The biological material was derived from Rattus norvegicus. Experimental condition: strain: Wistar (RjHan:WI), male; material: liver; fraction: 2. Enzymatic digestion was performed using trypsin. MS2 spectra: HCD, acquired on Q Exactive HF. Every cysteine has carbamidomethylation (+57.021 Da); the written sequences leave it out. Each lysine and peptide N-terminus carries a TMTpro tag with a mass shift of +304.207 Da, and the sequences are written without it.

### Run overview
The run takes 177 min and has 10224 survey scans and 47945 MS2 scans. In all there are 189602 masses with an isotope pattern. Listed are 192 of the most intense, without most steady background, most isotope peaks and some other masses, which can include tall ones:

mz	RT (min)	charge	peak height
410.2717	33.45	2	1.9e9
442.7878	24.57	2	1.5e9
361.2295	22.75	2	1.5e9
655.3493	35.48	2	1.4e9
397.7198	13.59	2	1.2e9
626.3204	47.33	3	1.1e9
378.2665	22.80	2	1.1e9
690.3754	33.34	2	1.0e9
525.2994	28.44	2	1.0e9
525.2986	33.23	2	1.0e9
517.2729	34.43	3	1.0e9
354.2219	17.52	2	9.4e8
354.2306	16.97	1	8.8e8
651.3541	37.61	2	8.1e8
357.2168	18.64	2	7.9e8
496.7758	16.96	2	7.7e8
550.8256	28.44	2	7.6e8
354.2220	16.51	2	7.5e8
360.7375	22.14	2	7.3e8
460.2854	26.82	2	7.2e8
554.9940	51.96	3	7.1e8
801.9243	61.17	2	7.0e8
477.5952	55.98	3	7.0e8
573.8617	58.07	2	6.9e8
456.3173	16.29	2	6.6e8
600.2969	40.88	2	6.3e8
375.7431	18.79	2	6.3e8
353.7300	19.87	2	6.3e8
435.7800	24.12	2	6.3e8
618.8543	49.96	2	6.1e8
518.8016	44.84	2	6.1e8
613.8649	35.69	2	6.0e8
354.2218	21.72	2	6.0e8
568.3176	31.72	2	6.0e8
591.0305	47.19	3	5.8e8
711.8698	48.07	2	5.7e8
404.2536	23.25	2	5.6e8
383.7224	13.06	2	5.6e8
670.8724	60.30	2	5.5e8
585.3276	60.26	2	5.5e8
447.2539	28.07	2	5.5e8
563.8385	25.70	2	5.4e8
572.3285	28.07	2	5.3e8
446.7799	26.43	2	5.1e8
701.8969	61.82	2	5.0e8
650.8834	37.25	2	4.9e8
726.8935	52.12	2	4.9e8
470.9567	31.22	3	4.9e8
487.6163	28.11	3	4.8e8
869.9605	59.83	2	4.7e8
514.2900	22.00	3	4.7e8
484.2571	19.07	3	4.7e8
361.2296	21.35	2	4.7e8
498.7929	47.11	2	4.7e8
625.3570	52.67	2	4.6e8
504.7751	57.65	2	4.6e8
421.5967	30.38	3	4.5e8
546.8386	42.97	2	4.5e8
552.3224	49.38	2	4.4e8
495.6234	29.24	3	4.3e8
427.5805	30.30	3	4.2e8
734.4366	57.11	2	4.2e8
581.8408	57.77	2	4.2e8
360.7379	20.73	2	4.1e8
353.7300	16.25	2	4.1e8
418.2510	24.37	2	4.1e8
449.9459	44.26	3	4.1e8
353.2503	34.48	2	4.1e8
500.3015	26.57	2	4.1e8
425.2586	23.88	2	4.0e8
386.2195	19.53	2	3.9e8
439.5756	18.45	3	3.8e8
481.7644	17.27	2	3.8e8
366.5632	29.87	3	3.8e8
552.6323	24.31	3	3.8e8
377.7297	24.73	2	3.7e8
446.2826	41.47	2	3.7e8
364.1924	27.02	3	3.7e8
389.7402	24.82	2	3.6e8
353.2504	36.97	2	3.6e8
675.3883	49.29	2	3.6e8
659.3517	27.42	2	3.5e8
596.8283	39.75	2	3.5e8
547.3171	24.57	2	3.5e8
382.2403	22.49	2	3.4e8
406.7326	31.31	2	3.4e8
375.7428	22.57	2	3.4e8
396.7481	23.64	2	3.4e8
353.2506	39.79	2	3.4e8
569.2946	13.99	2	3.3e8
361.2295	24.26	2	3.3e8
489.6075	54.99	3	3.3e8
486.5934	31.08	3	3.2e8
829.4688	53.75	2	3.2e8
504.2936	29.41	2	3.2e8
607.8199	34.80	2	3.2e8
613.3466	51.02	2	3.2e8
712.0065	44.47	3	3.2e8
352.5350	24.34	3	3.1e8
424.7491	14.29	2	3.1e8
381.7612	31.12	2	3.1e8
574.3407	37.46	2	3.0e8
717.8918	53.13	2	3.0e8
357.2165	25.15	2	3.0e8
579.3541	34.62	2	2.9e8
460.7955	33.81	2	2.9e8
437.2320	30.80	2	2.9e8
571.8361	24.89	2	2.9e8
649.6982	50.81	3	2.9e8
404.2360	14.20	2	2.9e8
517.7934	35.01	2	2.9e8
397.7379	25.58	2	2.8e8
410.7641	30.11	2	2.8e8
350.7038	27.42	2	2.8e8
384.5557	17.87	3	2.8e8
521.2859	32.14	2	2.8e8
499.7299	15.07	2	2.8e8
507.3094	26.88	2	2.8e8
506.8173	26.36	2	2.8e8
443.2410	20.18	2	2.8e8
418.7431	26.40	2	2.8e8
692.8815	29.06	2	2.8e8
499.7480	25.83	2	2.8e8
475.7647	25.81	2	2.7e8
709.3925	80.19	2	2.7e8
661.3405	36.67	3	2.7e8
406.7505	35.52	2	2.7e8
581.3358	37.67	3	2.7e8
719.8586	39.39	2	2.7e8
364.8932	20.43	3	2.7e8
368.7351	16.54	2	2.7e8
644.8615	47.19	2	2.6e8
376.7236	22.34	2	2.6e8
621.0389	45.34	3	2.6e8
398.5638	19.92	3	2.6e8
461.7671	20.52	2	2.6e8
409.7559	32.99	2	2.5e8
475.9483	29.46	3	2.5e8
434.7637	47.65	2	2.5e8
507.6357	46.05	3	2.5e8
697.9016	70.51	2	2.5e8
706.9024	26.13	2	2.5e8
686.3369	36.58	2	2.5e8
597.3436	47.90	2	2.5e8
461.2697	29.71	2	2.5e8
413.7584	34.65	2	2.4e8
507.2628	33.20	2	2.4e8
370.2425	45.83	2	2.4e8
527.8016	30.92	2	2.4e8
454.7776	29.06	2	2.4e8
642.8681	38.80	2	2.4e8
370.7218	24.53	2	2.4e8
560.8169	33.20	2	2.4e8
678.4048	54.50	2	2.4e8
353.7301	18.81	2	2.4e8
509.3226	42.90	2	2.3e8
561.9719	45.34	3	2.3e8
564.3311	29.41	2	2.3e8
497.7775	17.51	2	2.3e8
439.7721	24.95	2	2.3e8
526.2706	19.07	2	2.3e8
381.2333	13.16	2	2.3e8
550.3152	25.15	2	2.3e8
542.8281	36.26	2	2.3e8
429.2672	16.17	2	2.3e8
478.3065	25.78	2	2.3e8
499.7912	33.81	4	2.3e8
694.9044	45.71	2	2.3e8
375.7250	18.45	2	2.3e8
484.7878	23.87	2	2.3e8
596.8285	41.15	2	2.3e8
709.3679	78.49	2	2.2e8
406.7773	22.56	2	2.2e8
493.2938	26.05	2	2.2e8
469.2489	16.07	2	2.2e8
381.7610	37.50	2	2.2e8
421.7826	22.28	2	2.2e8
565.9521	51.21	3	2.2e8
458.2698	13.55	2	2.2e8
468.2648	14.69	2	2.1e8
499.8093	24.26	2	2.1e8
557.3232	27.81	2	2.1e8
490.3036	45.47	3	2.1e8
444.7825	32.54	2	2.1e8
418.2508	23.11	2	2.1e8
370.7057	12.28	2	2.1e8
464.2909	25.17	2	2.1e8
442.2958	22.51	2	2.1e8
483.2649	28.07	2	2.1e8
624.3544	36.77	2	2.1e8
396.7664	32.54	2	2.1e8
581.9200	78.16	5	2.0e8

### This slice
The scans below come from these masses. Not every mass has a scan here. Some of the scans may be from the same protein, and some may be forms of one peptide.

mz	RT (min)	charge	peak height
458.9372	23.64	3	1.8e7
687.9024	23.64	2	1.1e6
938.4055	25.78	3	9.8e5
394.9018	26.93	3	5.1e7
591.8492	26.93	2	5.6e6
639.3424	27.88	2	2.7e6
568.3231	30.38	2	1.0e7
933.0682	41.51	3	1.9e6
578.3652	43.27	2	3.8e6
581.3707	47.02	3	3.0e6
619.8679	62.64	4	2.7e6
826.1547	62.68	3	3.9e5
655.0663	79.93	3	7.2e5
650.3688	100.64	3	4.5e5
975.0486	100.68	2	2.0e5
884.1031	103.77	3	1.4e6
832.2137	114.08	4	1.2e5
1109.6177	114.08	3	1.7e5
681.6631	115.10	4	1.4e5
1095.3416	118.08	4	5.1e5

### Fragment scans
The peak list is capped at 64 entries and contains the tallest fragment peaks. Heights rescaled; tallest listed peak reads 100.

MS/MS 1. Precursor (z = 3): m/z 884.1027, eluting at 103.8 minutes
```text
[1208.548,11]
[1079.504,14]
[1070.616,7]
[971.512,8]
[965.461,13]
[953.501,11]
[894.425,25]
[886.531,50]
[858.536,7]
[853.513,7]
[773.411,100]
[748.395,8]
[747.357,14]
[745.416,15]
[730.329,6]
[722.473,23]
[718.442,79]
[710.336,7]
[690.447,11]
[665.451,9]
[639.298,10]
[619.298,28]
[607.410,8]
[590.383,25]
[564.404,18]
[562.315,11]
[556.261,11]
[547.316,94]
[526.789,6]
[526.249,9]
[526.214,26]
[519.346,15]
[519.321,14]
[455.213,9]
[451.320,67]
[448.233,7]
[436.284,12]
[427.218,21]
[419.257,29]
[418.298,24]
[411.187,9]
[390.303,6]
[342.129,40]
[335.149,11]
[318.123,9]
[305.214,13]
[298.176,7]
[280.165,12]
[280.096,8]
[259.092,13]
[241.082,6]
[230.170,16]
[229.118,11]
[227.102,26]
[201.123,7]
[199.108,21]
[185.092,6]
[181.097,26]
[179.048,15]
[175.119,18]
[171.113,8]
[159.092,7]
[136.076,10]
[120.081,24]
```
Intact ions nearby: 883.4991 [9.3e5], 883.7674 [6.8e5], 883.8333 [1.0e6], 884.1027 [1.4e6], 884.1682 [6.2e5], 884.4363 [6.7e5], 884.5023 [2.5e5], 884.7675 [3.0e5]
Peptide: NQPEPTVEEIENAFQGNLCR with an M+1 precursor [99%]
Protein: Xanthine dehydrogenase/oxidase (Xdh, P22985)
Annotated peaks:
```text
[1208.548,11] [y10]
[1079.504,14] [y9]
[1070.616,7] [n/a]
[971.512,8] [b6]
[965.461,13] [y8]
[953.501,11] [b6-H2O]
[894.425,25] [y7]
[886.531,50] [n/a]
[858.536,7] [n/a]
[853.513,7] [n/a]
[773.411,100] [b4]
[748.395,8] [n/a]
[747.357,14] [y6]
[745.416,15] [a4]
[730.329,6] [y6-NH3]
[722.473,23] [n/a]
[718.442,79] [n/a]
[710.336,7] [n/a]
[690.447,11] [n/a]
[665.451,9] [n/a]
[639.298,10] [n/a]
[619.298,28] [y5]
[607.410,8] [n/a]
[590.383,25] [n/a]
[564.404,18] [n/a]
[562.315,11] [n/a]
[556.261,11] [int PTVEE]
[547.316,94] [b2]
[526.789,6] [n/a]
[526.249,9] [n/a]
[526.214,26] [n/a]
[519.346,15] [n/a]
[519.321,14] [a2]
[455.213,9] [n/a]
[451.320,67] [n/a]
[448.233,7] [y3]
[436.284,12] [n/a]
[427.218,21] [int EPTV]
[419.257,29] [b1]
[418.298,24] [n/a]
[411.187,9] [n/a]
[390.303,6] [n/a]
[342.129,40] [n/a]
[335.149,11] [y2]
[318.123,9] [y2-NH3]
[305.214,13] [cleaved tag]
[298.176,7] [int PTV]
[280.165,12] [int PTV-H2O]
[280.096,8] [n/a]
[259.092,13] [n/a]
[241.082,6] [n/a]
[230.170,16] [n/a]
[229.118,11] [n/a]
[227.102,26] [n/a]
[201.123,7] [n/a]
[199.108,21] [n/a]
[185.092,6] [n/a]
[181.097,26] [n/a]
[179.048,15] [n/a]
[175.119,18] [y1]
[171.113,8] [n/a]
[159.092,7] [n/a]
[136.076,10] [n/a]
[120.081,24] [imm F]
```

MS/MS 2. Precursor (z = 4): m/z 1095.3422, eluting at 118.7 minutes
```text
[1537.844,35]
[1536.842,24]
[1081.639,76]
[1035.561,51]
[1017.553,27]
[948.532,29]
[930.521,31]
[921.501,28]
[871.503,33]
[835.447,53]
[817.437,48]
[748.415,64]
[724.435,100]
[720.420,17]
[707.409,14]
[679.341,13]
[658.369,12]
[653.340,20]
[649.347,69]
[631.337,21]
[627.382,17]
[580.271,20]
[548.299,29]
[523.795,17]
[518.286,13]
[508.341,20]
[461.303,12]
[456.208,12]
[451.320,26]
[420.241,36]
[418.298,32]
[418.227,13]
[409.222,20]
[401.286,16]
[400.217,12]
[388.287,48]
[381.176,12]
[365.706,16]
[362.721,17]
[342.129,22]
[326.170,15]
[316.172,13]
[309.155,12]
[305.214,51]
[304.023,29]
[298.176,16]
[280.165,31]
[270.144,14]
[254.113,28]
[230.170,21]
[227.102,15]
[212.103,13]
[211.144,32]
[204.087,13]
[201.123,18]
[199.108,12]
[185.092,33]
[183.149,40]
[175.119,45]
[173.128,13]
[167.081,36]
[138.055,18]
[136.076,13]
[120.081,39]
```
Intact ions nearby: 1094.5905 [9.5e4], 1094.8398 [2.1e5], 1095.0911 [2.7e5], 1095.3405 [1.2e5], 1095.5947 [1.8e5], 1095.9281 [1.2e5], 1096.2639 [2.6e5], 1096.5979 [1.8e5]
Peptide: DQTVSLSPSLFNPEDFKPLDPTQEPIFPPELLR with an M+3 precursor [90%]
Protein: Xanthine dehydrogenase/oxidase (Xdh, P22985)
Annotated peaks:
```text
[1537.844,35] [y13 isotope]
[1536.842,24] [y13]
[1081.639,76] [y9]
[1035.561,51] [b7]
[1017.553,27] [b7-H2O]
[948.532,29] [b6]
[930.521,31] [b6-H2O]
[921.501,28] [int PEDFK]
[871.503,33] [y7]
[835.447,53] [b5]
[817.437,48] [b5-H2O]
[748.415,64] [b4]
[724.435,100] [y6]
[720.420,17] [a4]
[707.409,14] [y6-NH3]
[679.341,13] [n/a]
[658.369,12] [n/a]
[653.340,20] [n/a]
[649.347,69] [b3]
[631.337,21] [b3-H2O]
[627.382,17] [y5]
[580.271,20] [n/a]
[548.299,29] [b2]
[523.795,17] [n/a]
[518.286,13] [n/a]
[508.341,20] [n/a]
[461.303,12] [n/a]
[456.208,12] [int PTQE]
[451.320,26] [n/a]
[420.241,36] [b1]
[418.298,32] [n/a]
[418.227,13] [n/a]
[409.222,20] [n/a]
[401.286,16] [y3]
[400.217,12] [n/a]
[388.287,48] [n/a]
[381.176,12] [n/a]
[365.706,16] [n/a]
[362.721,17] [y6 2+]
[342.129,22] [int PED]
[326.170,15] [int PLD]
[316.172,13] [n/a]
[309.155,12] [n/a]
[305.214,51] [cleaved tag]
[304.023,29] [n/a]
[298.176,16] [int LSP]
[280.165,31] [int LSP-H2O]
[270.144,14] [n/a]
[254.113,28] [n/a]
[230.170,21] [n/a]
[227.102,15] [int PE]
[212.103,13] [int NP]
[211.144,32] [int PL]
[204.087,13] [n/a]
[201.123,18] [int TV]
[199.108,12] [int PT]
[185.092,33] [int SP]
[183.149,40] [int PL-CO]
[175.119,45] [y1]
[173.128,13] [int TV-CO]
[167.081,36] [int SP-H2O]
[138.055,18] [n/a]
[136.076,13] [n/a]
[120.081,39] [imm F]
```

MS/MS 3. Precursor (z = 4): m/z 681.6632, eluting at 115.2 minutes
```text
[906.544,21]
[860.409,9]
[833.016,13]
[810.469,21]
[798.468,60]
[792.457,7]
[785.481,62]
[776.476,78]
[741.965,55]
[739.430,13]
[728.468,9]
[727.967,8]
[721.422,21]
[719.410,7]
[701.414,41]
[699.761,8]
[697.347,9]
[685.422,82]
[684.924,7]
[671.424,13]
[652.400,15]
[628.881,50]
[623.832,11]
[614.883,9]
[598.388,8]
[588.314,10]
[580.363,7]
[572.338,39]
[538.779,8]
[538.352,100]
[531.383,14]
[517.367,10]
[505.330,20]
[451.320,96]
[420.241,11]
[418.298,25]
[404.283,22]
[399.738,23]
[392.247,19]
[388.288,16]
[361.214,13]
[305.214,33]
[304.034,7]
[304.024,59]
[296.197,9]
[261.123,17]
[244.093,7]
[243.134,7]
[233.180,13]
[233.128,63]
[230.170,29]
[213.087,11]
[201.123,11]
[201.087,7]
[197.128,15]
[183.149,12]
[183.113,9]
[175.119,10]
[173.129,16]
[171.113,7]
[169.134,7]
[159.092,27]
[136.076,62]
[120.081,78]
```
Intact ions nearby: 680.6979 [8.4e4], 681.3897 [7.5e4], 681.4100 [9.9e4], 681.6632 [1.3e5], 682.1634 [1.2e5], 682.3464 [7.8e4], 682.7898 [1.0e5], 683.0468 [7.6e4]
Peptide: TLLRPEEILLSIEIPYSK with an M+1 precursor [98%]
Protein: Xanthine dehydrogenase/oxidase (Xdh, P22985)
Annotated peaks:
```text
[906.544,21] [b13 2+]
[860.409,9] [n/a]
[833.016,13] [b12-H2O 2+]
[810.469,21] [n/a]
[798.468,60] [y4]
[792.457,7] [n/a]
[785.481,62] [b11 2+]
[776.476,78] [b11-H2O 2+]
[741.965,55] [b10 2+]
[739.430,13] [n/a]
[728.468,9] [n/a]
[727.967,8] [n/a]
[721.422,21] [n/a]
[719.410,7] [n/a]
[701.414,41] [y3]
[699.761,8] [n/a]
[697.347,9] [n/a]
[685.422,82] [b9 2+]
[684.924,7] [n/a]
[671.424,13] [n/a]
[652.400,15] [n/a]
[628.881,50] [b8 2+]
[623.832,11] [n/a]
[614.883,9] [n/a]
[598.388,8] [n/a]
[588.314,10] [n/a]
[580.363,7] [n/a]
[572.338,39] [b7 2+]
[538.779,8] [n/a]
[538.352,100] [y2]
[531.383,14] [n/a]
[517.367,10] [n/a]
[505.330,20] [n/a]
[451.320,96] [y1]
[420.241,11] [n/a]
[418.298,25] [n/a]
[404.283,22] [n/a]
[399.738,23] [y4 2+]
[392.247,19] [n/a]
[388.288,16] [n/a]
[361.214,13] [n/a]
[305.214,33] [cleaved tag]
[304.034,7] [n/a]
[304.024,59] [n/a]
[296.197,9] [n/a]
[261.123,17] [int PY]
[244.093,7] [n/a]
[243.134,7] [int EI]
[233.180,13] [n/a]
[233.128,63] [int PY-CO]
[230.170,29] [n/a]
[213.087,11] [n/a]
[201.123,11] [int LS]
[201.087,7] [n/a]
[197.128,15] [n/a]
[183.149,12] [n/a]
[183.113,9] [int LS-H2O]
[175.119,10] [n/a]
[173.129,16] [int LS-CO]
[171.113,7] [n/a]
[169.134,7] [n/a]
[159.092,27] [n/a]
[136.076,62] [imm Y]
[120.081,78] [n/a]
```

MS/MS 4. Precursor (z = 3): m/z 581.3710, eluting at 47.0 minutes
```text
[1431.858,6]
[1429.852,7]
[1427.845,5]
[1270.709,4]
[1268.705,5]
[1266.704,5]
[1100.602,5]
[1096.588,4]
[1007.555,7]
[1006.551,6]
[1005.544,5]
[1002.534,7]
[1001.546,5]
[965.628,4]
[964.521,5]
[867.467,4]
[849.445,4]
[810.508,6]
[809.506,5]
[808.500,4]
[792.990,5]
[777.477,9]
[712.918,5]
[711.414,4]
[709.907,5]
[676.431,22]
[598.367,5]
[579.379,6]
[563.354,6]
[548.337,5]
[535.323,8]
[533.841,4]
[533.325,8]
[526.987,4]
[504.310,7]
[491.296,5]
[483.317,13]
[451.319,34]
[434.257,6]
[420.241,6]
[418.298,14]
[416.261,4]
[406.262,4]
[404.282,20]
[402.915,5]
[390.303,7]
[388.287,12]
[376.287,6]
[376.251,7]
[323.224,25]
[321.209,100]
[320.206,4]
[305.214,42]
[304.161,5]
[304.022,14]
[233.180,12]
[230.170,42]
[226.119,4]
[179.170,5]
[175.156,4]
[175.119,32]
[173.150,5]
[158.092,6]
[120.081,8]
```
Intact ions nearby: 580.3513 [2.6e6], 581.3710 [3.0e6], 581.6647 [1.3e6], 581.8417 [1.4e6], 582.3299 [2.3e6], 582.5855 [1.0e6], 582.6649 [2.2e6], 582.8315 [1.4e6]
Peptide: LKDTPQK [98%]
Protein: Xanthine dehydrogenase/oxidase (Xdh, P22985)
Annotated peaks:
```text
[1431.858,6] [n/a]
[1429.852,7] [n/a]
[1427.845,5] [n/a]
[1270.709,4] [n/a]
[1268.705,5] [n/a]
[1266.704,5] [n/a]
[1100.602,5] [n/a]
[1096.588,4] [n/a]
[1007.555,7] [n/a]
[1006.551,6] [n/a]
[1005.544,5] [n/a]
[1002.534,7] [n/a]
[1001.546,5] [n/a]
[965.628,4] [b3]
[964.521,5] [n/a]
[867.467,4] [n/a]
[849.445,4] [n/a]
[810.508,6] [n/a]
[809.506,5] [n/a]
[808.500,4] [n/a]
[792.990,5] [n/a]
[777.477,9] [y4]
[712.918,5] [n/a]
[711.414,4] [n/a]
[709.907,5] [n/a]
[676.431,22] [y3]
[598.367,5] [n/a]
[579.379,6] [y2]
[563.354,6] [n/a]
[548.337,5] [n/a]
[535.323,8] [n/a]
[533.841,4] [b4 2+]
[533.325,8] [n/a]
[526.987,4] [n/a]
[504.310,7] [n/a]
[491.296,5] [n/a]
[483.317,13] [b3 2+]
[451.319,34] [y1]
[434.257,6] [n/a]
[420.241,6] [n/a]
[418.298,14] [b1]
[416.261,4] [n/a]
[406.262,4] [n/a]
[404.282,20] [n/a]
[402.915,5] [n/a]
[390.303,7] [a1]
[388.287,12] [n/a]
[376.287,6] [n/a]
[376.251,7] [n/a]
[323.224,25] [n/a]
[321.209,100] [n/a]
[320.206,4] [n/a]
[305.214,42] [cleaved tag]
[304.161,5] [n/a]
[304.022,14] [n/a]
[233.180,12] [n/a]
[230.170,42] [n/a]
[226.119,4] [n/a]
[179.170,5] [n/a]
[175.156,4] [n/a]
[175.119,32] [n/a]
[173.150,5] [n/a]
[158.092,6] [n/a]
[120.081,8] [n/a]
```

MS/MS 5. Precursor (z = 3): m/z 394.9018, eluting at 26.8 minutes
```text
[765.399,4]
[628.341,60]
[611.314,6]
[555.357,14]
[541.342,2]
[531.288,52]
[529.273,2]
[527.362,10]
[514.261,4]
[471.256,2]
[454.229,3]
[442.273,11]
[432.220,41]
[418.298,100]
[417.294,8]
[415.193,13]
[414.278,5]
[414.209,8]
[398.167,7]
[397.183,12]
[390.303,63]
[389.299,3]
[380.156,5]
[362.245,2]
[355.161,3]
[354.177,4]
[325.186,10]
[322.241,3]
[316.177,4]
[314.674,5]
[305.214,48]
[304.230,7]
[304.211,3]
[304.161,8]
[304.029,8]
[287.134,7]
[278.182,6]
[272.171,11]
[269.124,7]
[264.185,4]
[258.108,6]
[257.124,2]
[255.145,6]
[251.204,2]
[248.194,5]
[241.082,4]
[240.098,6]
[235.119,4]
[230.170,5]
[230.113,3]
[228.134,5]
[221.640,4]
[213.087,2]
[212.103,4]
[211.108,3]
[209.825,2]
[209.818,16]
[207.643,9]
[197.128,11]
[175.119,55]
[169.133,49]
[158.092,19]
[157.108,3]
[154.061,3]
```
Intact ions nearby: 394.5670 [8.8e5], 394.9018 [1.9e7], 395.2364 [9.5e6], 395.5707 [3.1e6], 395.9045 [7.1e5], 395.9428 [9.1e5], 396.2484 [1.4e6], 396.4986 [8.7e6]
Peptide: IHPVQER [50%] / LHPVQER [50%]
The sequence fits with Ile and with Leu.
Protein: Xanthine dehydrogenase/oxidase (Xdh, P22985) (or a close relative)
Annotated peaks for the leading candidate:
```text
[765.399,4] [y6]
[628.341,60] [y5]
[611.314,6] [y5-NH3]
[555.357,14] [b2]
[541.342,2] [n/a]
[531.288,52] [y4]
[529.273,2] [n/a]
[527.362,10] [a2]
[514.261,4] [y4-NH3]
[471.256,2] [n/a]
[454.229,3] [int PVQE]
[442.273,11] [n/a]
[432.220,41] [y3]
[418.298,100] [b1]
[417.294,8] [n/a]
[415.193,13] [y3-NH3]
[414.278,5] [n/a]
[414.209,8] [y3-H2O]
[398.167,7] [n/a]
[397.183,12] [n/a]
[390.303,63] [a1]
[389.299,3] [n/a]
[380.156,5] [n/a]
[362.245,2] [n/a]
[355.161,3] [n/a]
[354.177,4] [n/a]
[325.186,10] [int PVQ]
[322.241,3] [n/a]
[316.177,4] [n/a]
[314.674,5] [y5 2+]
[305.214,48] [cleaved tag]
[304.230,7] [n/a]
[304.211,3] [n/a]
[304.161,8] [y2]
[304.029,8] [n/a]
[287.134,7] [y2-NH3]
[278.182,6] [b2 2+]
[272.171,11] [n/a]
[269.124,7] [n/a]
[264.185,4] [n/a]
[258.108,6] [int QE]
[257.124,2] [n/a]
[255.145,6] [n/a]
[251.204,2] [n/a]
[248.194,5] [n/a]
[241.082,4] [n/a]
[240.098,6] [int QE-H2O]
[235.119,4] [int HP]
[230.170,5] [n/a]
[230.113,3] [int QE-CO]
[228.134,5] [int VQ]
[221.640,4] [n/a]
[213.087,2] [n/a]
[212.103,4] [n/a]
[211.108,3] [n/a]
[209.825,2] [n/a]
[209.818,16] [n/a]
[207.643,9] [n/a]
[197.128,11] [int PV]
[175.119,55] [y1]
[169.133,49] [int PV-CO]
[158.092,19] [y1-NH3]
[157.108,3] [y1-H2O]
[154.061,3] [n/a]
```

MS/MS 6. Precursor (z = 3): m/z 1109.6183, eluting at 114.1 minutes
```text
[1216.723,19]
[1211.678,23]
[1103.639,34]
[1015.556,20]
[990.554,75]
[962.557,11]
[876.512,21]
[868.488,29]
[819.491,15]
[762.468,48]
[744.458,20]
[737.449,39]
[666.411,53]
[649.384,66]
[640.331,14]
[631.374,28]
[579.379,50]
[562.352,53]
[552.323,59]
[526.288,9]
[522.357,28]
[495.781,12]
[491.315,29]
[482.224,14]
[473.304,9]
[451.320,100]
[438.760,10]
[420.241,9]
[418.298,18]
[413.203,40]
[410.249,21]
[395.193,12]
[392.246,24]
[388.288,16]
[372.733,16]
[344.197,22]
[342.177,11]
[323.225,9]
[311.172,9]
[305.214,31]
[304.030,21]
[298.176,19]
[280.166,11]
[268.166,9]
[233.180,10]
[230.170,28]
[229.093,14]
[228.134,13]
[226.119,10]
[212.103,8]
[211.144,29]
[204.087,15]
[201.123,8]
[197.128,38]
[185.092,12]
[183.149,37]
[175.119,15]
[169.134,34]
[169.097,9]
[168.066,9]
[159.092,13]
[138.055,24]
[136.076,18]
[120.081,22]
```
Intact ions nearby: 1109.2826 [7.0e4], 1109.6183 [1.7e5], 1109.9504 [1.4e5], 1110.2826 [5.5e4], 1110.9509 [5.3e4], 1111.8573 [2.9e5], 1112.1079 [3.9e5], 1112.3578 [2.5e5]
Peptide: SVASIGGNIITASPISDLNPVFMASGAK with an M+1 precursor [98%]
Protein: Xanthine dehydrogenase/oxidase (Xdh, P22985)
Annotated peaks:
```text
[1216.723,19] [b10]
[1211.678,23] [y9]
[1103.639,34] [b9]
[1015.556,20] [y7]
[990.554,75] [b8]
[962.557,11] [a8]
[876.512,21] [b7]
[868.488,29] [y6]
[819.491,15] [b6]
[762.468,48] [b5]
[744.458,20] [b5-H2O]
[737.449,39] [y5]
[666.411,53] [y4]
[649.384,66] [b4]
[640.331,14] [int PISDLN]
[631.374,28] [b4-H2O]
[579.379,50] [y3]
[562.352,53] [b3]
[552.323,59] [n/a]
[526.288,9] [int PISDL]
[522.357,28] [y2]
[495.781,12] [n/a]
[491.315,29] [b2]
[482.224,14] [n/a]
[473.304,9] [b2-H2O]
[451.320,100] [y1]
[438.760,10] [n/a]
[420.241,9] [n/a]
[418.298,18] [n/a]
[413.203,40] [int PISD]
[410.249,21] [n/a]
[395.193,12] [n/a]
[392.246,24] [b1]
[388.288,16] [n/a]
[372.733,16] [n/a]
[344.197,22] [int PVF]
[342.177,11] [int IGGN]
[323.225,9] [n/a]
[311.172,9] [int NPV]
[305.214,31] [cleaved tag]
[304.030,21] [n/a]
[298.176,19] [int SPI]
[280.166,11] [int SPI-H2O]
[268.166,9] [n/a]
[233.180,10] [n/a]
[230.170,28] [n/a]
[229.093,14] [int GGN]
[228.134,13] [int NI]
[226.119,10] [n/a]
[212.103,8] [int NP]
[211.144,29] [int PI]
[204.087,15] [n/a]
[201.123,8] [int SI]
[197.128,38] [int PV]
[185.092,12] [int SP]
[183.149,37] [int PI-CO]
[175.119,15] [n/a]
[169.134,34] [int PV-CO]
[169.097,9] [n/a]
[168.066,9] [n/a]
[159.092,13] [n/a]
[138.055,24] [n/a]
[136.076,18] [n/a]
[120.081,22] [imm F]
```

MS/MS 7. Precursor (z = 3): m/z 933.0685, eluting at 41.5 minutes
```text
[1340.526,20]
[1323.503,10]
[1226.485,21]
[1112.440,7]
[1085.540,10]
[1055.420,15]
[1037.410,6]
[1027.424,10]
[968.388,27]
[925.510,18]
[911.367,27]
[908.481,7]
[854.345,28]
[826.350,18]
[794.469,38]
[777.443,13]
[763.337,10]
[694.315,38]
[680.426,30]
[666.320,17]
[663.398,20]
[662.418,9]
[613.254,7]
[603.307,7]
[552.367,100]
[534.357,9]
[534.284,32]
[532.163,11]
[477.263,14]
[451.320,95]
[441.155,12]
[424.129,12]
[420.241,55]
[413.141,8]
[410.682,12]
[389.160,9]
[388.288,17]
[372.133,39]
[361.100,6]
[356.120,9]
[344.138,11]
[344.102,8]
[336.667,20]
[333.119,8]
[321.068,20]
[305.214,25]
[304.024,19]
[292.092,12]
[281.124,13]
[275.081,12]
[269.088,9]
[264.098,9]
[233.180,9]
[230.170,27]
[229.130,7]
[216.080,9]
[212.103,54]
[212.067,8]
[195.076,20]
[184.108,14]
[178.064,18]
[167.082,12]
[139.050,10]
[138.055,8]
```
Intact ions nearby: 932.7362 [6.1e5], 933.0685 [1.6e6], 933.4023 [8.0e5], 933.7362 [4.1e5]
Peptide: DGGCCGGSGNNPNCCMNQTK with an M+1 precursor [99%]
Protein: Xanthine dehydrogenase/oxidase (Xdh, P22985)
Annotated peaks:
```text
[1340.526,20] [b11]
[1323.503,10] [b11-NH3]
[1226.485,21] [b10]
[1112.440,7] [b9]
[1085.540,10] [y6]
[1055.420,15] [b8]
[1037.410,6] [b8-H2O]
[1027.424,10] [a8]
[968.388,27] [b7]
[925.510,18] [y5]
[911.367,27] [b6]
[908.481,7] [y5-NH3]
[854.345,28] [b5]
[826.350,18] [a5]
[794.469,38] [y4]
[777.443,13] [y4-NH3]
[763.337,10] [n/a]
[694.315,38] [b4]
[680.426,30] [y3]
[666.320,17] [a4]
[663.398,20] [y3-NH3]
[662.418,9] [y3-H2O]
[613.254,7] [n/a]
[603.307,7] [n/a]
[552.367,100] [y2]
[534.357,9] [y2-H2O]
[534.284,32] [b3]
[532.163,11] [int PNCC]
[477.263,14] [b2]
[451.320,95] [y1]
[441.155,12] [n/a]
[424.129,12] [n/a]
[420.241,55] [b1]
[413.141,8] [n/a]
[410.682,12] [n/a]
[389.160,9] [n/a]
[388.288,17] [n/a]
[372.133,39] [int PNC]
[361.100,6] [n/a]
[356.120,9] [n/a]
[344.138,11] [n/a]
[344.102,8] [n/a]
[336.667,20] [n/a]
[333.119,8] [n/a]
[321.068,20] [int CC]
[305.214,25] [cleaved tag]
[304.024,19] [n/a]
[292.092,12] [n/a]
[281.124,13] [n/a]
[275.081,12] [int NC]
[269.088,9] [n/a]
[264.098,9] [n/a]
[233.180,9] [n/a]
[230.170,27] [n/a]
[229.130,7] [n/a]
[216.080,9] [n/a]
[212.103,54] [int NP]
[212.067,8] [n/a]
[195.076,20] [n/a]
[184.108,14] [int NP-CO]
[178.064,18] [n/a]
[167.082,12] [n/a]
[139.050,10] [n/a]
[138.055,8] [n/a]
```

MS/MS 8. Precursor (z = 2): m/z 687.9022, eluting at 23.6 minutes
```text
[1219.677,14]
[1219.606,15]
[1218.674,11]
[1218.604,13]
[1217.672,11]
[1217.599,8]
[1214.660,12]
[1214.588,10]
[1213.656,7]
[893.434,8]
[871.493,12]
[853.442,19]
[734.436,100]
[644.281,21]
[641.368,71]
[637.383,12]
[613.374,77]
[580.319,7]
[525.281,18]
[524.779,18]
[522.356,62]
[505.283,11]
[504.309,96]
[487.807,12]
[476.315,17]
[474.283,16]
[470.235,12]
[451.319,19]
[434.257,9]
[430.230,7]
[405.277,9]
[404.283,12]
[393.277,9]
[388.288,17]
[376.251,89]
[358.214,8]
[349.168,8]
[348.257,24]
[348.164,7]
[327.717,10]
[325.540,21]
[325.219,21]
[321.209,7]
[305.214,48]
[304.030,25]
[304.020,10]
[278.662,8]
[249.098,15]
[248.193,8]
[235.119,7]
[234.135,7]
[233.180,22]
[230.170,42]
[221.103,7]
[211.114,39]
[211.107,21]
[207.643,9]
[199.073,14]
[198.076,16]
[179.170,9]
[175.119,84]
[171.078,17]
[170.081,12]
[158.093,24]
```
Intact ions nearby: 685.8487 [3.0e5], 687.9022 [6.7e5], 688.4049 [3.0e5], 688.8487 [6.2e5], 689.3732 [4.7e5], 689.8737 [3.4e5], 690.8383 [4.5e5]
Peptide: AQHPDAK [99%]
Protein: Xanthine dehydrogenase/oxidase (Xdh, P22985)
Annotated peaks:
```text
[1219.677,14] [n/a]
[1219.606,15] [n/a]
[1218.674,11] [n/a]
[1218.604,13] [n/a]
[1217.672,11] [n/a]
[1217.599,8] [n/a]
[1214.660,12] [n/a]
[1214.588,10] [n/a]
[1213.656,7] [n/a]
[893.434,8] [n/a]
[871.493,12] [y5]
[853.442,19] [b5]
[734.436,100] [y4]
[644.281,21] [n/a]
[641.368,71] [b3]
[637.383,12] [y3]
[613.374,77] [a3]
[580.319,7] [n/a]
[525.281,18] [n/a]
[524.779,18] [n/a]
[522.356,62] [y2]
[505.283,11] [n/a]
[504.309,96] [b2]
[487.807,12] [n/a]
[476.315,17] [a2]
[474.283,16] [n/a]
[470.235,12] [n/a]
[451.319,19] [y1]
[434.257,9] [n/a]
[430.230,7] [n/a]
[405.277,9] [n/a]
[404.283,12] [n/a]
[393.277,9] [n/a]
[388.288,17] [n/a]
[376.251,89] [b1]
[358.214,8] [n/a]
[349.168,8] [n/a]
[348.257,24] [a1]
[348.164,7] [n/a]
[327.717,10] [n/a]
[325.540,21] [n/a]
[325.219,21] [n/a]
[321.209,7] [n/a]
[305.214,48] [cleaved tag]
[304.030,25] [n/a]
[304.020,10] [n/a]
[278.662,8] [n/a]
[249.098,15] [n/a]
[248.193,8] [n/a]
[235.119,7] [int HP]
[234.135,7] [n/a]
[233.180,22] [n/a]
[230.170,42] [n/a]
[221.103,7] [n/a]
[211.114,39] [n/a]
[211.107,21] [n/a]
[207.643,9] [n/a]
[199.073,14] [n/a]
[198.076,16] [n/a]
[179.170,9] [n/a]
[175.119,84] [n/a]
[171.078,17] [n/a]
[170.081,12] [n/a]
[158.093,24] [n/a]
```

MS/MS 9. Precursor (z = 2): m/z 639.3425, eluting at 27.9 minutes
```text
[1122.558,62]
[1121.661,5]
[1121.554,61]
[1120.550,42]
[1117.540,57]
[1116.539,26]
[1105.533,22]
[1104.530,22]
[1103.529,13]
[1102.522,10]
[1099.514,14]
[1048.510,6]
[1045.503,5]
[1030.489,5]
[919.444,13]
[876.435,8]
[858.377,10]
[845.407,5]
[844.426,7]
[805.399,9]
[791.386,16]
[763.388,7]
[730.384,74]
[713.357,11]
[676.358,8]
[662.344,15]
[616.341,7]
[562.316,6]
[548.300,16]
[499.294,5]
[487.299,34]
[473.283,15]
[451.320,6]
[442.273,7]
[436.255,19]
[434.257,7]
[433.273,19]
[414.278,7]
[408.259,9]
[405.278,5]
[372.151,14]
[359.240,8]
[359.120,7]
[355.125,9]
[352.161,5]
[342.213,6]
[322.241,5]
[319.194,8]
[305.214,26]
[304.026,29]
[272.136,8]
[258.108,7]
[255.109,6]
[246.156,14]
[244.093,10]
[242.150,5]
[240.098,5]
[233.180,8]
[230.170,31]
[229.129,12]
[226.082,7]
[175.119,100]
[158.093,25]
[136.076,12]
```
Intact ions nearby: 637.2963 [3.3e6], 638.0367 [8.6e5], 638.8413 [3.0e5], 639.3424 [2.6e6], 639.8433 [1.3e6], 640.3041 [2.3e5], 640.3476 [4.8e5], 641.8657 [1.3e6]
Peptide: QDNEQLAR [99%]
Protein: Brefeldin A-inhibited guanine nucleotide-exchange protein 1 (Arfgef1, D4A631) (or a close relative)
Annotated peaks:
```text
[1122.558,62] [n/a]
[1121.661,5] [n/a]
[1121.554,61] [n/a]
[1120.550,42] [n/a]
[1117.540,57] [n/a]
[1116.539,26] [n/a]
[1105.533,22] [n/a]
[1104.530,22] [n/a]
[1103.529,13] [n/a]
[1102.522,10] [n/a]
[1099.514,14] [n/a]
[1048.510,6] [n/a]
[1045.503,5] [n/a]
[1030.489,5] [n/a]
[919.444,13] [b5]
[876.435,8] [n/a]
[858.377,10] [n/a]
[845.407,5] [y7]
[844.426,7] [n/a]
[805.399,9] [n/a]
[791.386,16] [b4]
[763.388,7] [a4]
[730.384,74] [y6]
[713.357,11] [y6-NH3]
[676.358,8] [n/a]
[662.344,15] [b3]
[616.341,7] [y5]
[562.316,6] [n/a]
[548.300,16] [b2]
[499.294,5] [n/a]
[487.299,34] [y4]
[473.283,15] [n/a]
[451.320,6] [n/a]
[442.273,7] [n/a]
[436.255,19] [n/a]
[434.257,7] [n/a]
[433.273,19] [b1]
[414.278,7] [n/a]
[408.259,9] [n/a]
[405.278,5] [a1]
[372.151,14] [int NEQ]
[359.240,8] [y3]
[359.120,7] [int DNE]
[355.125,9] [n/a]
[352.161,5] [n/a]
[342.213,6] [y3-NH3]
[322.241,5] [n/a]
[319.194,8] [n/a]
[305.214,26] [cleaved tag]
[304.026,29] [n/a]
[272.136,8] [n/a]
[258.108,7] [n/a]
[255.109,6] [n/a]
[246.156,14] [y2]
[244.093,10] [n/a]
[242.150,5] [n/a]
[240.098,5] [n/a]
[233.180,8] [n/a]
[230.170,31] [n/a]
[229.129,12] [y2-NH3]
[226.082,7] [n/a]
[175.119,100] [y1]
[158.093,25] [y1-NH3]
[136.076,12] [n/a]
```

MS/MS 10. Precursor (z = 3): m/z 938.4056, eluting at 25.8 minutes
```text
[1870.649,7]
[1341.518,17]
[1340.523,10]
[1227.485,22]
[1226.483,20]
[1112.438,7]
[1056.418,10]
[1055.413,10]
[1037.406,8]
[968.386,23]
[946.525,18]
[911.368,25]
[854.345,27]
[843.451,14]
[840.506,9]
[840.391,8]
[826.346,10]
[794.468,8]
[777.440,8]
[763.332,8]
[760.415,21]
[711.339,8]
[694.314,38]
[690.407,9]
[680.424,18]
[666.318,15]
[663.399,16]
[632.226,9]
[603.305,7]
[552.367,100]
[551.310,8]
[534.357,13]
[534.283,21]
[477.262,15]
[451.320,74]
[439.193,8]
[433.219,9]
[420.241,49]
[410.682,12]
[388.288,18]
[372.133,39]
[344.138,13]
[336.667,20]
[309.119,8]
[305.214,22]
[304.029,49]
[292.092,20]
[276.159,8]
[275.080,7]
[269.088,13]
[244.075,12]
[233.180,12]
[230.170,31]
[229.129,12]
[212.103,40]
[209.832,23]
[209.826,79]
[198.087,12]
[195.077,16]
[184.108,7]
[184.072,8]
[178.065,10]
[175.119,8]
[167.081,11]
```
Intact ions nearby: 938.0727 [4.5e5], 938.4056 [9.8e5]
Peptide: DGGCCGGSGNNPNCCM[Oxidation]NQTK with an M+1 precursor [85%] / other [15%]
Protein: Xanthine dehydrogenase/oxidase (Xdh, P22985)
Annotated peaks:
```text
[1870.649,7] [n/a]
[1341.518,17] [b11 isotope]
[1340.523,10] [b11]
[1227.485,22] [b10 isotope]
[1226.483,20] [b10]
[1112.438,7] [b9]
[1056.418,10] [b8 isotope]
[1055.413,10] [b8]
[1037.406,8] [b8-H2O]
[968.386,23] [b7]
[946.525,18] [n/a]
[911.368,25] [b6]
[854.345,27] [b5]
[843.451,14] [n/a]
[840.506,9] [n/a]
[840.391,8] [n/a]
[826.346,10] [a5]
[794.468,8] [y4]
[777.440,8] [y4-NH3]
[763.332,8] [n/a]
[760.415,21] [n/a]
[711.339,8] [n/a]
[694.314,38] [b4]
[690.407,9] [n/a]
[680.424,18] [y3]
[666.318,15] [a4]
[663.399,16] [y3-NH3]
[632.226,9] [n/a]
[603.305,7] [n/a]
[552.367,100] [y2]
[551.310,8] [n/a]
[534.357,13] [y2-H2O]
[534.283,21] [b3]
[477.262,15] [b2]
[451.320,74] [y1]
[439.193,8] [n/a]
[433.219,9] [n/a]
[420.241,49] [b1]
[410.682,12] [n/a]
[388.288,18] [n/a]
[372.133,39] [int PNC]
[344.138,13] [n/a]
[336.667,20] [n/a]
[309.119,8] [n/a]
[305.214,22] [cleaved tag]
[304.029,49] [n/a]
[292.092,20] [n/a]
[276.159,8] [n/a]
[275.080,7] [int NC]
[269.088,13] [n/a]
[244.075,12] [n/a]
[233.180,12] [n/a]
[230.170,31] [n/a]
[229.129,12] [n/a]
[212.103,40] [int NP]
[209.832,23] [n/a]
[209.826,79] [n/a]
[198.087,12] [n/a]
[195.077,16] [n/a]
[184.108,7] [int NP-CO]
[184.072,8] [n/a]
[178.065,10] [n/a]
[175.119,8] [n/a]
[167.081,11] [n/a]
```

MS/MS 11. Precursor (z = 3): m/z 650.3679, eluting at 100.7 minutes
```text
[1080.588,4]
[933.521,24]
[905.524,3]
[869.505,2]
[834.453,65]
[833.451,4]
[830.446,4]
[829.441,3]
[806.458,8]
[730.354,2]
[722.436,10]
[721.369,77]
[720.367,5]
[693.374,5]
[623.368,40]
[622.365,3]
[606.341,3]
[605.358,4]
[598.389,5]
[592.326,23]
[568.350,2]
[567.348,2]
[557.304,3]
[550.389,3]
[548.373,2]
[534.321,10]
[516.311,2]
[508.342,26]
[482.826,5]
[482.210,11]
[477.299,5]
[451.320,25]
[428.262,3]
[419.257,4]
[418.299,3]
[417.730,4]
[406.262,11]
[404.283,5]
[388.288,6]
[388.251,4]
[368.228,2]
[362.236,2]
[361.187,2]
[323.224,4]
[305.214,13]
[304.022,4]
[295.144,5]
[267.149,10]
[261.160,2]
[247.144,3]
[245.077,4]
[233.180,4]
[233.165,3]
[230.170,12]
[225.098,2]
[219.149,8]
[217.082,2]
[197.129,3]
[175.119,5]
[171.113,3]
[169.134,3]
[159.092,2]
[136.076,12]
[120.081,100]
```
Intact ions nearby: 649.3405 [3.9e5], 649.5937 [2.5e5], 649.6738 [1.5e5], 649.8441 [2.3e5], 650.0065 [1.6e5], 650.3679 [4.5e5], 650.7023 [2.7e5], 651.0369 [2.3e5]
Peptide: TADELVFFVN[Deamidated]GK [99%]
Protein: Xanthine dehydrogenase/oxidase (Xdh, P22985)
Annotated peaks:
```text
[1080.588,4] [b7]
[933.521,24] [b6]
[905.524,3] [a6]
[869.505,2] [y5]
[834.453,65] [b5]
[833.451,4] [n/a]
[830.446,4] [n/a]
[829.441,3] [n/a]
[806.458,8] [a5]
[730.354,2] [n/a]
[722.436,10] [y4]
[721.369,77] [b4]
[720.367,5] [n/a]
[693.374,5] [a4]
[623.368,40] [y3]
[622.365,3] [n/a]
[606.341,3] [y3-NH3]
[605.358,4] [y3-H2O]
[598.389,5] [n/a]
[592.326,23] [b3]
[568.350,2] [n/a]
[567.348,2] [n/a]
[557.304,3] [n/a]
[550.389,3] [n/a]
[548.373,2] [n/a]
[534.321,10] [n/a]
[516.311,2] [n/a]
[508.342,26] [y2]
[482.826,5] [n/a]
[482.210,11] [n/a]
[477.299,5] [b2]
[451.320,25] [y1]
[428.262,3] [n/a]
[419.257,4] [n/a]
[418.299,3] [n/a]
[417.730,4] [n/a]
[406.262,11] [b1]
[404.283,5] [n/a]
[388.288,6] [n/a]
[388.251,4] [n/a]
[368.228,2] [n/a]
[362.236,2] [n/a]
[361.187,2] [n/a]
[323.224,4] [n/a]
[305.214,13] [cleaved tag]
[304.022,4] [n/a]
[295.144,5] [int FF]
[267.149,10] [int FF-CO]
[261.160,2] [n/a]
[247.144,3] [int VF]
[245.077,4] [int DE]
[233.180,4] [n/a]
[233.165,3] [n/a]
[230.170,12] [n/a]
[225.098,2] [n/a]
[219.149,8] [int VF-CO]
[217.082,2] [int DE-CO]
[197.129,3] [n/a]
[175.119,5] [n/a]
[171.113,3] [n/a]
[169.134,3] [n/a]
[159.092,2] [n/a]
[136.076,12] [n/a]
[120.081,100] [imm F]
```

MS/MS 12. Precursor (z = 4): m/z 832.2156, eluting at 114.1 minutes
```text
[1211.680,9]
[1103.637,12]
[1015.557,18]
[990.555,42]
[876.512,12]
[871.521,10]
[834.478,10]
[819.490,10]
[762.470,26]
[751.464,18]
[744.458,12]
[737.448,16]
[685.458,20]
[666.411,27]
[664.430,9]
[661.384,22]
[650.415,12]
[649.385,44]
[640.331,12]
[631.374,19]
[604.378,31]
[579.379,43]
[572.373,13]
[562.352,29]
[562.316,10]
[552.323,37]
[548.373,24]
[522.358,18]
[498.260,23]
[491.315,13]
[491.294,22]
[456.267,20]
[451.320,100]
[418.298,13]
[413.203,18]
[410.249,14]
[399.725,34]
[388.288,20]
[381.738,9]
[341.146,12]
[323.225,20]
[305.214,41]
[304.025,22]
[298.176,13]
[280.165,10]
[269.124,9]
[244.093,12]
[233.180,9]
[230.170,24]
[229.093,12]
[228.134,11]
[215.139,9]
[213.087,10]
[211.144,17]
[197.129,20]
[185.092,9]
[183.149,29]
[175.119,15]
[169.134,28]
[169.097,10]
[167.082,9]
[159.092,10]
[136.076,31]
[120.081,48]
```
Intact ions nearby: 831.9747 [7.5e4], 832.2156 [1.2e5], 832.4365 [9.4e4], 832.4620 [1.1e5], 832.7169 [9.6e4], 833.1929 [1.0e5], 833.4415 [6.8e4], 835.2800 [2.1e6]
Peptide: SVASIGGNIITASPISDLNPVFMASGAK [99%]
Protein: Xanthine dehydrogenase/oxidase (Xdh, P22985)
Annotated peaks:
```text
[1211.680,9] [y9]
[1103.637,12] [b9]
[1015.557,18] [y7]
[990.555,42] [b8]
[876.512,12] [b7]
[871.521,10] [n/a]
[834.478,10] [n/a]
[819.490,10] [b6]
[762.470,26] [b5]
[751.464,18] [n/a]
[744.458,12] [b5-H2O]
[737.448,16] [y5]
[685.458,20] [n/a]
[666.411,27] [y4]
[664.430,9] [n/a]
[661.384,22] [n/a]
[650.415,12] [n/a]
[649.385,44] [b4]
[640.331,12] [int PISDLN]
[631.374,19] [b4-H2O]
[604.378,31] [n/a]
[579.379,43] [y3]
[572.373,13] [n/a]
[562.352,29] [b3]
[562.316,10] [n/a]
[552.323,37] [n/a]
[548.373,24] [n/a]
[522.358,18] [y2]
[498.260,23] [n/a]
[491.315,13] [b2]
[491.294,22] [n/a]
[456.267,20] [n/a]
[451.320,100] [y1]
[418.298,13] [n/a]
[413.203,18] [int PISD]
[410.249,14] [n/a]
[399.725,34] [n/a]
[388.288,20] [n/a]
[381.738,9] [n/a]
[341.146,12] [n/a]
[323.225,20] [n/a]
[305.214,41] [cleaved tag]
[304.025,22] [n/a]
[298.176,13] [int SPI]
[280.165,10] [int SPI-H2O]
[269.124,9] [n/a]
[244.093,12] [n/a]
[233.180,9] [n/a]
[230.170,24] [n/a]
[229.093,12] [int GGN]
[228.134,11] [int IGG]
[215.139,9] [n/a]
[213.087,10] [n/a]
[211.144,17] [n/a]
[197.129,20] [n/a]
[185.092,9] [n/a]
[183.149,29] [n/a]
[175.119,15] [n/a]
[169.134,28] [n/a]
[169.097,10] [n/a]
[167.082,9] [n/a]
[159.092,10] [n/a]
[136.076,31] [n/a]
[120.081,48] [imm F]
```

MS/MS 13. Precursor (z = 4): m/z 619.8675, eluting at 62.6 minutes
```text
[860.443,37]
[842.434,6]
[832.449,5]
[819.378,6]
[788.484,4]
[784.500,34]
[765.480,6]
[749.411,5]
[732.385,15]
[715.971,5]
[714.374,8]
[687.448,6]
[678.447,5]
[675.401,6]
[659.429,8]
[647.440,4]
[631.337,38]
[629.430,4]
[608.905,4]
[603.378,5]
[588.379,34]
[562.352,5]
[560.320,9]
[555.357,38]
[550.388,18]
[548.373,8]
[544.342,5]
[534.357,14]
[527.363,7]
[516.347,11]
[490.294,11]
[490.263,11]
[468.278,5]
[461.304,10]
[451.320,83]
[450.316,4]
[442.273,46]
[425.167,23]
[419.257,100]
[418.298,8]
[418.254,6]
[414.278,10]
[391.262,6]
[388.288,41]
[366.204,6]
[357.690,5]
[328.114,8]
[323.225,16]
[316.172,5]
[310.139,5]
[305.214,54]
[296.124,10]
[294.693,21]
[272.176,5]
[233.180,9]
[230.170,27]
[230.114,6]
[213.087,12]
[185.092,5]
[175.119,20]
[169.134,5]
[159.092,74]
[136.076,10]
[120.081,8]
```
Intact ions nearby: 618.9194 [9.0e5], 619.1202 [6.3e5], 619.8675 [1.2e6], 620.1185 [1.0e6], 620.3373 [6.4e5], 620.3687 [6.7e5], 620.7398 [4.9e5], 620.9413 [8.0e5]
Peptide: NPDTQWITKPVHK [99%]
Protein: Large ribosomal subunit protein eL15 (Rpl15, P61314)
Annotated peaks:
```text
[860.443,37] [b5]
[842.434,6] [b5-H2O]
[832.449,5] [a5]
[819.378,6] [n/a]
[788.484,4] [n/a]
[784.500,34] [y4]
[765.480,6] [n/a]
[749.411,5] [n/a]
[732.385,15] [b4]
[715.971,5] [y7 2+]
[714.374,8] [b4-H2O]
[687.448,6] [y3]
[678.447,5] [n/a]
[675.401,6] [n/a]
[659.429,8] [y6 2+]
[647.440,4] [int ITK]
[631.337,38] [b3]
[629.430,4] [int KPV]
[608.905,4] [y5 2+]
[603.378,5] [n/a]
[588.379,34] [y2]
[562.352,5] [n/a]
[560.320,9] [n/a]
[555.357,38] [n/a]
[550.388,18] [n/a]
[548.373,8] [n/a]
[544.342,5] [n/a]
[534.357,14] [int TK]
[527.363,7] [n/a]
[516.347,11] [int TK-H2O]
[490.294,11] [n/a]
[490.263,11] [n/a]
[468.278,5] [n/a]
[461.304,10] [n/a]
[451.320,83] [y1]
[450.316,4] [n/a]
[442.273,46] [n/a]
[425.167,23] [n/a]
[419.257,100] [b1]
[418.298,8] [n/a]
[418.254,6] [n/a]
[414.278,10] [n/a]
[391.262,6] [a1]
[388.288,41] [n/a]
[366.204,6] [n/a]
[357.690,5] [n/a]
[328.114,8] [n/a]
[323.225,16] [n/a]
[316.172,5] [n/a]
[310.139,5] [n/a]
[305.214,54] [cleaved tag]
[296.124,10] [n/a]
[294.693,21] [y2 2+]
[272.176,5] [n/a]
[233.180,9] [n/a]
[230.170,27] [n/a]
[230.114,6] [int TQ]
[213.087,12] [int PD]
[185.092,5] [int PD-CO]
[175.119,20] [n/a]
[169.134,5] [n/a]
[159.092,74] [imm W]
[136.076,10] [n/a]
[120.081,8] [n/a]
```

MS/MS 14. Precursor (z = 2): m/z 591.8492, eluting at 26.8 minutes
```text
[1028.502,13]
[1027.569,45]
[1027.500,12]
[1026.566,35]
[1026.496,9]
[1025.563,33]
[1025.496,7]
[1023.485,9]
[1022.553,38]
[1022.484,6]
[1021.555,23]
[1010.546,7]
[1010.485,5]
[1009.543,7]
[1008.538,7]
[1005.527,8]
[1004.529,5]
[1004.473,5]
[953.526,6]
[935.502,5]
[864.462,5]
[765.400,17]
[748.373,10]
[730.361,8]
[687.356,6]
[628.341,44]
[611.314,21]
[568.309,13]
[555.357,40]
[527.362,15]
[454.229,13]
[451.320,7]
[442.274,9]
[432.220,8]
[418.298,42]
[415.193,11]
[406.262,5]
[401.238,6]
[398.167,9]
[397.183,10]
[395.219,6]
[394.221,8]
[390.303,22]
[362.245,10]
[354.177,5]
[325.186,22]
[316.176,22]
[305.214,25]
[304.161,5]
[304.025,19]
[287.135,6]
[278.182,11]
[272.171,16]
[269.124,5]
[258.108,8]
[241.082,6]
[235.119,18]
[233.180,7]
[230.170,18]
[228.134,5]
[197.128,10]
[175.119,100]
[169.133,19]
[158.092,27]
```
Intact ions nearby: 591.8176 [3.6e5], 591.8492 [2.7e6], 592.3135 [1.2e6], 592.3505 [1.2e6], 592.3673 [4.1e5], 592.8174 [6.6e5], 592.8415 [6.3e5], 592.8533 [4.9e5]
Peptide: IHPVQER [50%] / LHPVQER [50%]
The sequence fits with Ile and with Leu.
Protein: Xanthine dehydrogenase/oxidase (Xdh, P22985) (or a close relative)
Annotated peaks for the leading candidate:
```text
[1028.502,13] [n/a]
[1027.569,45] [n/a]
[1027.500,12] [n/a]
[1026.566,35] [n/a]
[1026.496,9] [n/a]
[1025.563,33] [n/a]
[1025.496,7] [n/a]
[1023.485,9] [n/a]
[1022.553,38] [n/a]
[1022.484,6] [n/a]
[1021.555,23] [n/a]
[1010.546,7] [n/a]
[1010.485,5] [n/a]
[1009.543,7] [n/a]
[1008.538,7] [n/a]
[1005.527,8] [n/a]
[1004.529,5] [n/a]
[1004.473,5] [n/a]
[953.526,6] [n/a]
[935.502,5] [n/a]
[864.462,5] [n/a]
[765.400,17] [y6]
[748.373,10] [y6-NH3]
[730.361,8] [n/a]
[687.356,6] [n/a]
[628.341,44] [y5]
[611.314,21] [y5-NH3]
[568.309,13] [n/a]
[555.357,40] [b2]
[527.362,15] [a2]
[454.229,13] [int PVQE]
[451.320,7] [n/a]
[442.274,9] [n/a]
[432.220,8] [y3]
[418.298,42] [b1]
[415.193,11] [y3-NH3]
[406.262,5] [n/a]
[401.238,6] [n/a]
[398.167,9] [n/a]
[397.183,10] [n/a]
[395.219,6] [n/a]
[394.221,8] [n/a]
[390.303,22] [a1]
[362.245,10] [n/a]
[354.177,5] [n/a]
[325.186,22] [int PVQ]
[316.176,22] [n/a]
[305.214,25] [cleaved tag]
[304.161,5] [y2]
[304.025,19] [n/a]
[287.135,6] [y2-NH3]
[278.182,11] [n/a]
[272.171,16] [n/a]
[269.124,5] [n/a]
[258.108,8] [n/a]
[241.082,6] [n/a]
[235.119,18] [n/a]
[233.180,7] [n/a]
[230.170,18] [n/a]
[228.134,5] [n/a]
[197.128,10] [n/a]
[175.119,100] [y1]
[169.133,19] [n/a]
[158.092,27] [y1-NH3]
```

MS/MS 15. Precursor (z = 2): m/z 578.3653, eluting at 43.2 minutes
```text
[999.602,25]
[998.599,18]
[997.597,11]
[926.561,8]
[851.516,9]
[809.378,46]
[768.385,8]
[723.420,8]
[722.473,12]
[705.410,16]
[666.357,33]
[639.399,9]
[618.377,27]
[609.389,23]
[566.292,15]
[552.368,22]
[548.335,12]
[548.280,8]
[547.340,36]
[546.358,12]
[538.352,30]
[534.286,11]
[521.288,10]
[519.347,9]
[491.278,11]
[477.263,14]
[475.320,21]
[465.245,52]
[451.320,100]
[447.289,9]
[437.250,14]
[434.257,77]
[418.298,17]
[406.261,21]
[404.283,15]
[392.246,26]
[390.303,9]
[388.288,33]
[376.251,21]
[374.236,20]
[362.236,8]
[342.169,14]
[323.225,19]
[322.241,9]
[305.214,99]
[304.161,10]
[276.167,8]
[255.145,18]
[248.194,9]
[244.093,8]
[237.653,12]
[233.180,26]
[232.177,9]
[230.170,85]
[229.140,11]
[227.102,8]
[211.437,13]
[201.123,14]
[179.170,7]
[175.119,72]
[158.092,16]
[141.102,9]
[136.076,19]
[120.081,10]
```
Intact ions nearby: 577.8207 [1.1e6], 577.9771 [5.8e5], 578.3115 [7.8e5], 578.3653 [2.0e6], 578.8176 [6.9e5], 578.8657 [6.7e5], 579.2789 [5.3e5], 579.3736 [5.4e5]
Peptide: EIAILHR [25%] / other [75%]
Protein: Coiled-coil domain-containing protein 93 (Ccdc93, Q5BJT7), if the peptide is right
Annotated peaks:
```text
[999.602,25] [n/a]
[998.599,18] [n/a]
[997.597,11] [n/a]
[926.561,8] [n/a]
[851.516,9] [n/a]
[809.378,46] [n/a]
[768.385,8] [n/a]
[723.420,8] [n/a]
[722.473,12] [y6]
[705.410,16] [n/a]
[666.357,33] [n/a]
[639.399,9] [n/a]
[618.377,27] [b3]
[609.389,23] [y5]
[566.292,15] [n/a]
[552.368,22] [n/a]
[548.335,12] [n/a]
[548.280,8] [n/a]
[547.340,36] [b2]
[546.358,12] [n/a]
[538.352,30] [y4]
[534.286,11] [n/a]
[521.288,10] [n/a]
[519.347,9] [a2]
[491.278,11] [n/a]
[477.263,14] [n/a]
[475.320,21] [n/a]
[465.245,52] [n/a]
[451.320,100] [n/a]
[447.289,9] [n/a]
[437.250,14] [n/a]
[434.257,77] [b1]
[418.298,17] [n/a]
[406.261,21] [a1]
[404.283,15] [n/a]
[392.246,26] [n/a]
[390.303,9] [n/a]
[388.288,33] [n/a]
[376.251,21] [n/a]
[374.236,20] [n/a]
[362.236,8] [n/a]
[342.169,14] [n/a]
[323.225,19] [n/a]
[322.241,9] [n/a]
[305.214,99] [cleaved tag]
[304.161,10] [n/a]
[276.167,8] [n/a]
[255.145,18] [n/a]
[248.194,9] [n/a]
[244.093,8] [n/a]
[237.653,12] [n/a]
[233.180,26] [n/a]
[232.177,9] [n/a]
[230.170,85] [n/a]
[229.140,11] [n/a]
[227.102,8] [n/a]
[211.437,13] [n/a]
[201.123,14] [n/a]
[179.170,7] [n/a]
[175.119,72] [y1]
[158.092,16] [y1-NH3]
[141.102,9] [n/a]
[136.076,19] [n/a]
[120.081,10] [n/a]
```

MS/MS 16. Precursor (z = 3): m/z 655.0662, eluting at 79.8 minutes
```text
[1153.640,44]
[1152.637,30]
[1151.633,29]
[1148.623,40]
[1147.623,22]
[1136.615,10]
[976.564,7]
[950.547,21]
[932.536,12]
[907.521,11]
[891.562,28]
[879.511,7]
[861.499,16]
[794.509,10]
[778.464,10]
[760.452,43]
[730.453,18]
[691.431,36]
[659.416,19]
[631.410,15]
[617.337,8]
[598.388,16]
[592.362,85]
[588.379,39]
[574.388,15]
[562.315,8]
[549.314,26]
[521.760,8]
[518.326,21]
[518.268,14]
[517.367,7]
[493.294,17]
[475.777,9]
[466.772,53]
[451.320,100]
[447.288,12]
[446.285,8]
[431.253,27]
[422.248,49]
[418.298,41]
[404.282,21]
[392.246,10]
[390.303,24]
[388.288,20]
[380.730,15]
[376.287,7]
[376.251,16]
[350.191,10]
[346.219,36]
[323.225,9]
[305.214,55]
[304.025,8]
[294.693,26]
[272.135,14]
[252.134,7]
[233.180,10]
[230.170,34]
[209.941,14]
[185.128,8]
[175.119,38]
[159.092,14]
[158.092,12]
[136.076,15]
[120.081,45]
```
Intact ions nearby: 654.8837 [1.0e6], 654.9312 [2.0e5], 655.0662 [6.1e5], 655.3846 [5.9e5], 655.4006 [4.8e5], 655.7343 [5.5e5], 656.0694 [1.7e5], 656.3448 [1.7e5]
Peptide: STVVSTAVALAAHK [99%]
Protein: a variant or close relative of Xanthine dehydrogenase/oxidase (Xdh, P22985)
Annotated peaks:
```text
[1153.640,44] [n/a]
[1152.637,30] [n/a]
[1151.633,29] [n/a]
[1148.623,40] [n/a]
[1147.623,22] [n/a]
[1136.615,10] [n/a]
[976.564,7] [n/a]
[950.547,21] [b7]
[932.536,12] [b7-H2O]
[907.521,11] [n/a]
[891.562,28] [n/a]
[879.511,7] [b6]
[861.499,16] [b6-H2O]
[794.509,10] [n/a]
[778.464,10] [b5]
[760.452,43] [b5-H2O]
[730.453,18] [y4]
[691.431,36] [b4]
[659.416,19] [y3]
[631.410,15] [n/a]
[617.337,8] [n/a]
[598.388,16] [n/a]
[592.362,85] [b3]
[588.379,39] [y2]
[574.388,15] [n/a]
[562.315,8] [n/a]
[549.314,26] [n/a]
[521.760,8] [n/a]
[518.326,21] [n/a]
[518.268,14] [n/a]
[517.367,7] [n/a]
[493.294,17] [b2]
[475.777,9] [n/a]
[466.772,53] [n/a]
[451.320,100] [y1]
[447.288,12] [n/a]
[446.285,8] [n/a]
[431.253,27] [n/a]
[422.248,49] [n/a]
[418.298,41] [n/a]
[404.282,21] [n/a]
[392.246,10] [b1]
[390.303,24] [n/a]
[388.288,20] [n/a]
[380.730,15] [n/a]
[376.287,7] [n/a]
[376.251,16] [n/a]
[350.191,10] [n/a]
[346.219,36] [n/a]
[323.225,9] [n/a]
[305.214,55] [cleaved tag]
[304.025,8] [n/a]
[294.693,26] [y2 2+]
[272.135,14] [n/a]
[252.134,7] [n/a]
[233.180,10] [n/a]
[230.170,34] [n/a]
[209.941,14] [n/a]
[185.128,8] [n/a]
[175.119,38] [n/a]
[159.092,14] [n/a]
[158.092,12] [n/a]
[136.076,15] [n/a]
[120.081,45] [n/a]
```
Probable co-eluting peptide: AAALEFLNR [z=2] - y1 175.119, b2 447.288, b3 518.326, y4 549.314, b4 631.410, b6 907.521

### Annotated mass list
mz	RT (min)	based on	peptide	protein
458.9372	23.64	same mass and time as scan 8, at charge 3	AQHPDAK	Xdh
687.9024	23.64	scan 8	AQHPDAK	Xdh
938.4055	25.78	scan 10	DGGCCGGSGNNPNCCM[Oxidation]NQTK with an M+1 precursor	Xdh
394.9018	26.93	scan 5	IHPVQER (I or L uncertain)	Xdh (or a close relative)
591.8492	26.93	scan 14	IHPVQER (I or L uncertain)	Xdh (or a close relative)
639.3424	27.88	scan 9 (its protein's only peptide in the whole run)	QDNEQLAR	Arfgef1 (or a close relative) (rests on one peptide)
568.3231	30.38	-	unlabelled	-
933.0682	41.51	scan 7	DGGCCGGSGNNPNCCMNQTK with an M+1 precursor	Xdh
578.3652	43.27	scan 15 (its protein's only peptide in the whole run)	EIAILHR (only a guess)	Ccdc93, if the peptide is right (rests on one peptide)
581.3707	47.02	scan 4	LKDTPQK	Xdh
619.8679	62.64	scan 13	NPDTQWITKPVHK	Rpl15
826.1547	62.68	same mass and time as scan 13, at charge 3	NPDTQWITKPVHK	Rpl15
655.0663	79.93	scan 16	STVVSTAVALAAHK	a variant or close relative of Xdh
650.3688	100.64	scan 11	TADELVFFVN[Deamidated]GK	Xdh
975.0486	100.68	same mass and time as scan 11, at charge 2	TADELVFFVN[Deamidated]GK	Xdh
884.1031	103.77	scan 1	NQPEPTVEEIENAFQGNLCR with an M+1 precursor	Xdh
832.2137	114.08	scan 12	SVASIGGNIITASPISDLNPVFMASGAK	Xdh
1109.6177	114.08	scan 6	SVASIGGNIITASPISDLNPVFMASGAK with an M+1 precursor	Xdh
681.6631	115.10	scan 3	TLLRPEEILLSIEIPYSK with an M+1 precursor	Xdh
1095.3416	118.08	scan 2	DQTVSLSPSLFNPEDFKPLDPTQEPIFPPELLR with an M+3 precursor	Xdh

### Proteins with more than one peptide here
- Scans 1, 2, 3, 4, 5, 6, 7, 8, 10, 11, 12, 14 and 16: 10 peptides of Xanthine dehydrogenase/oxidase (Xdh, P22985) or of its close relatives.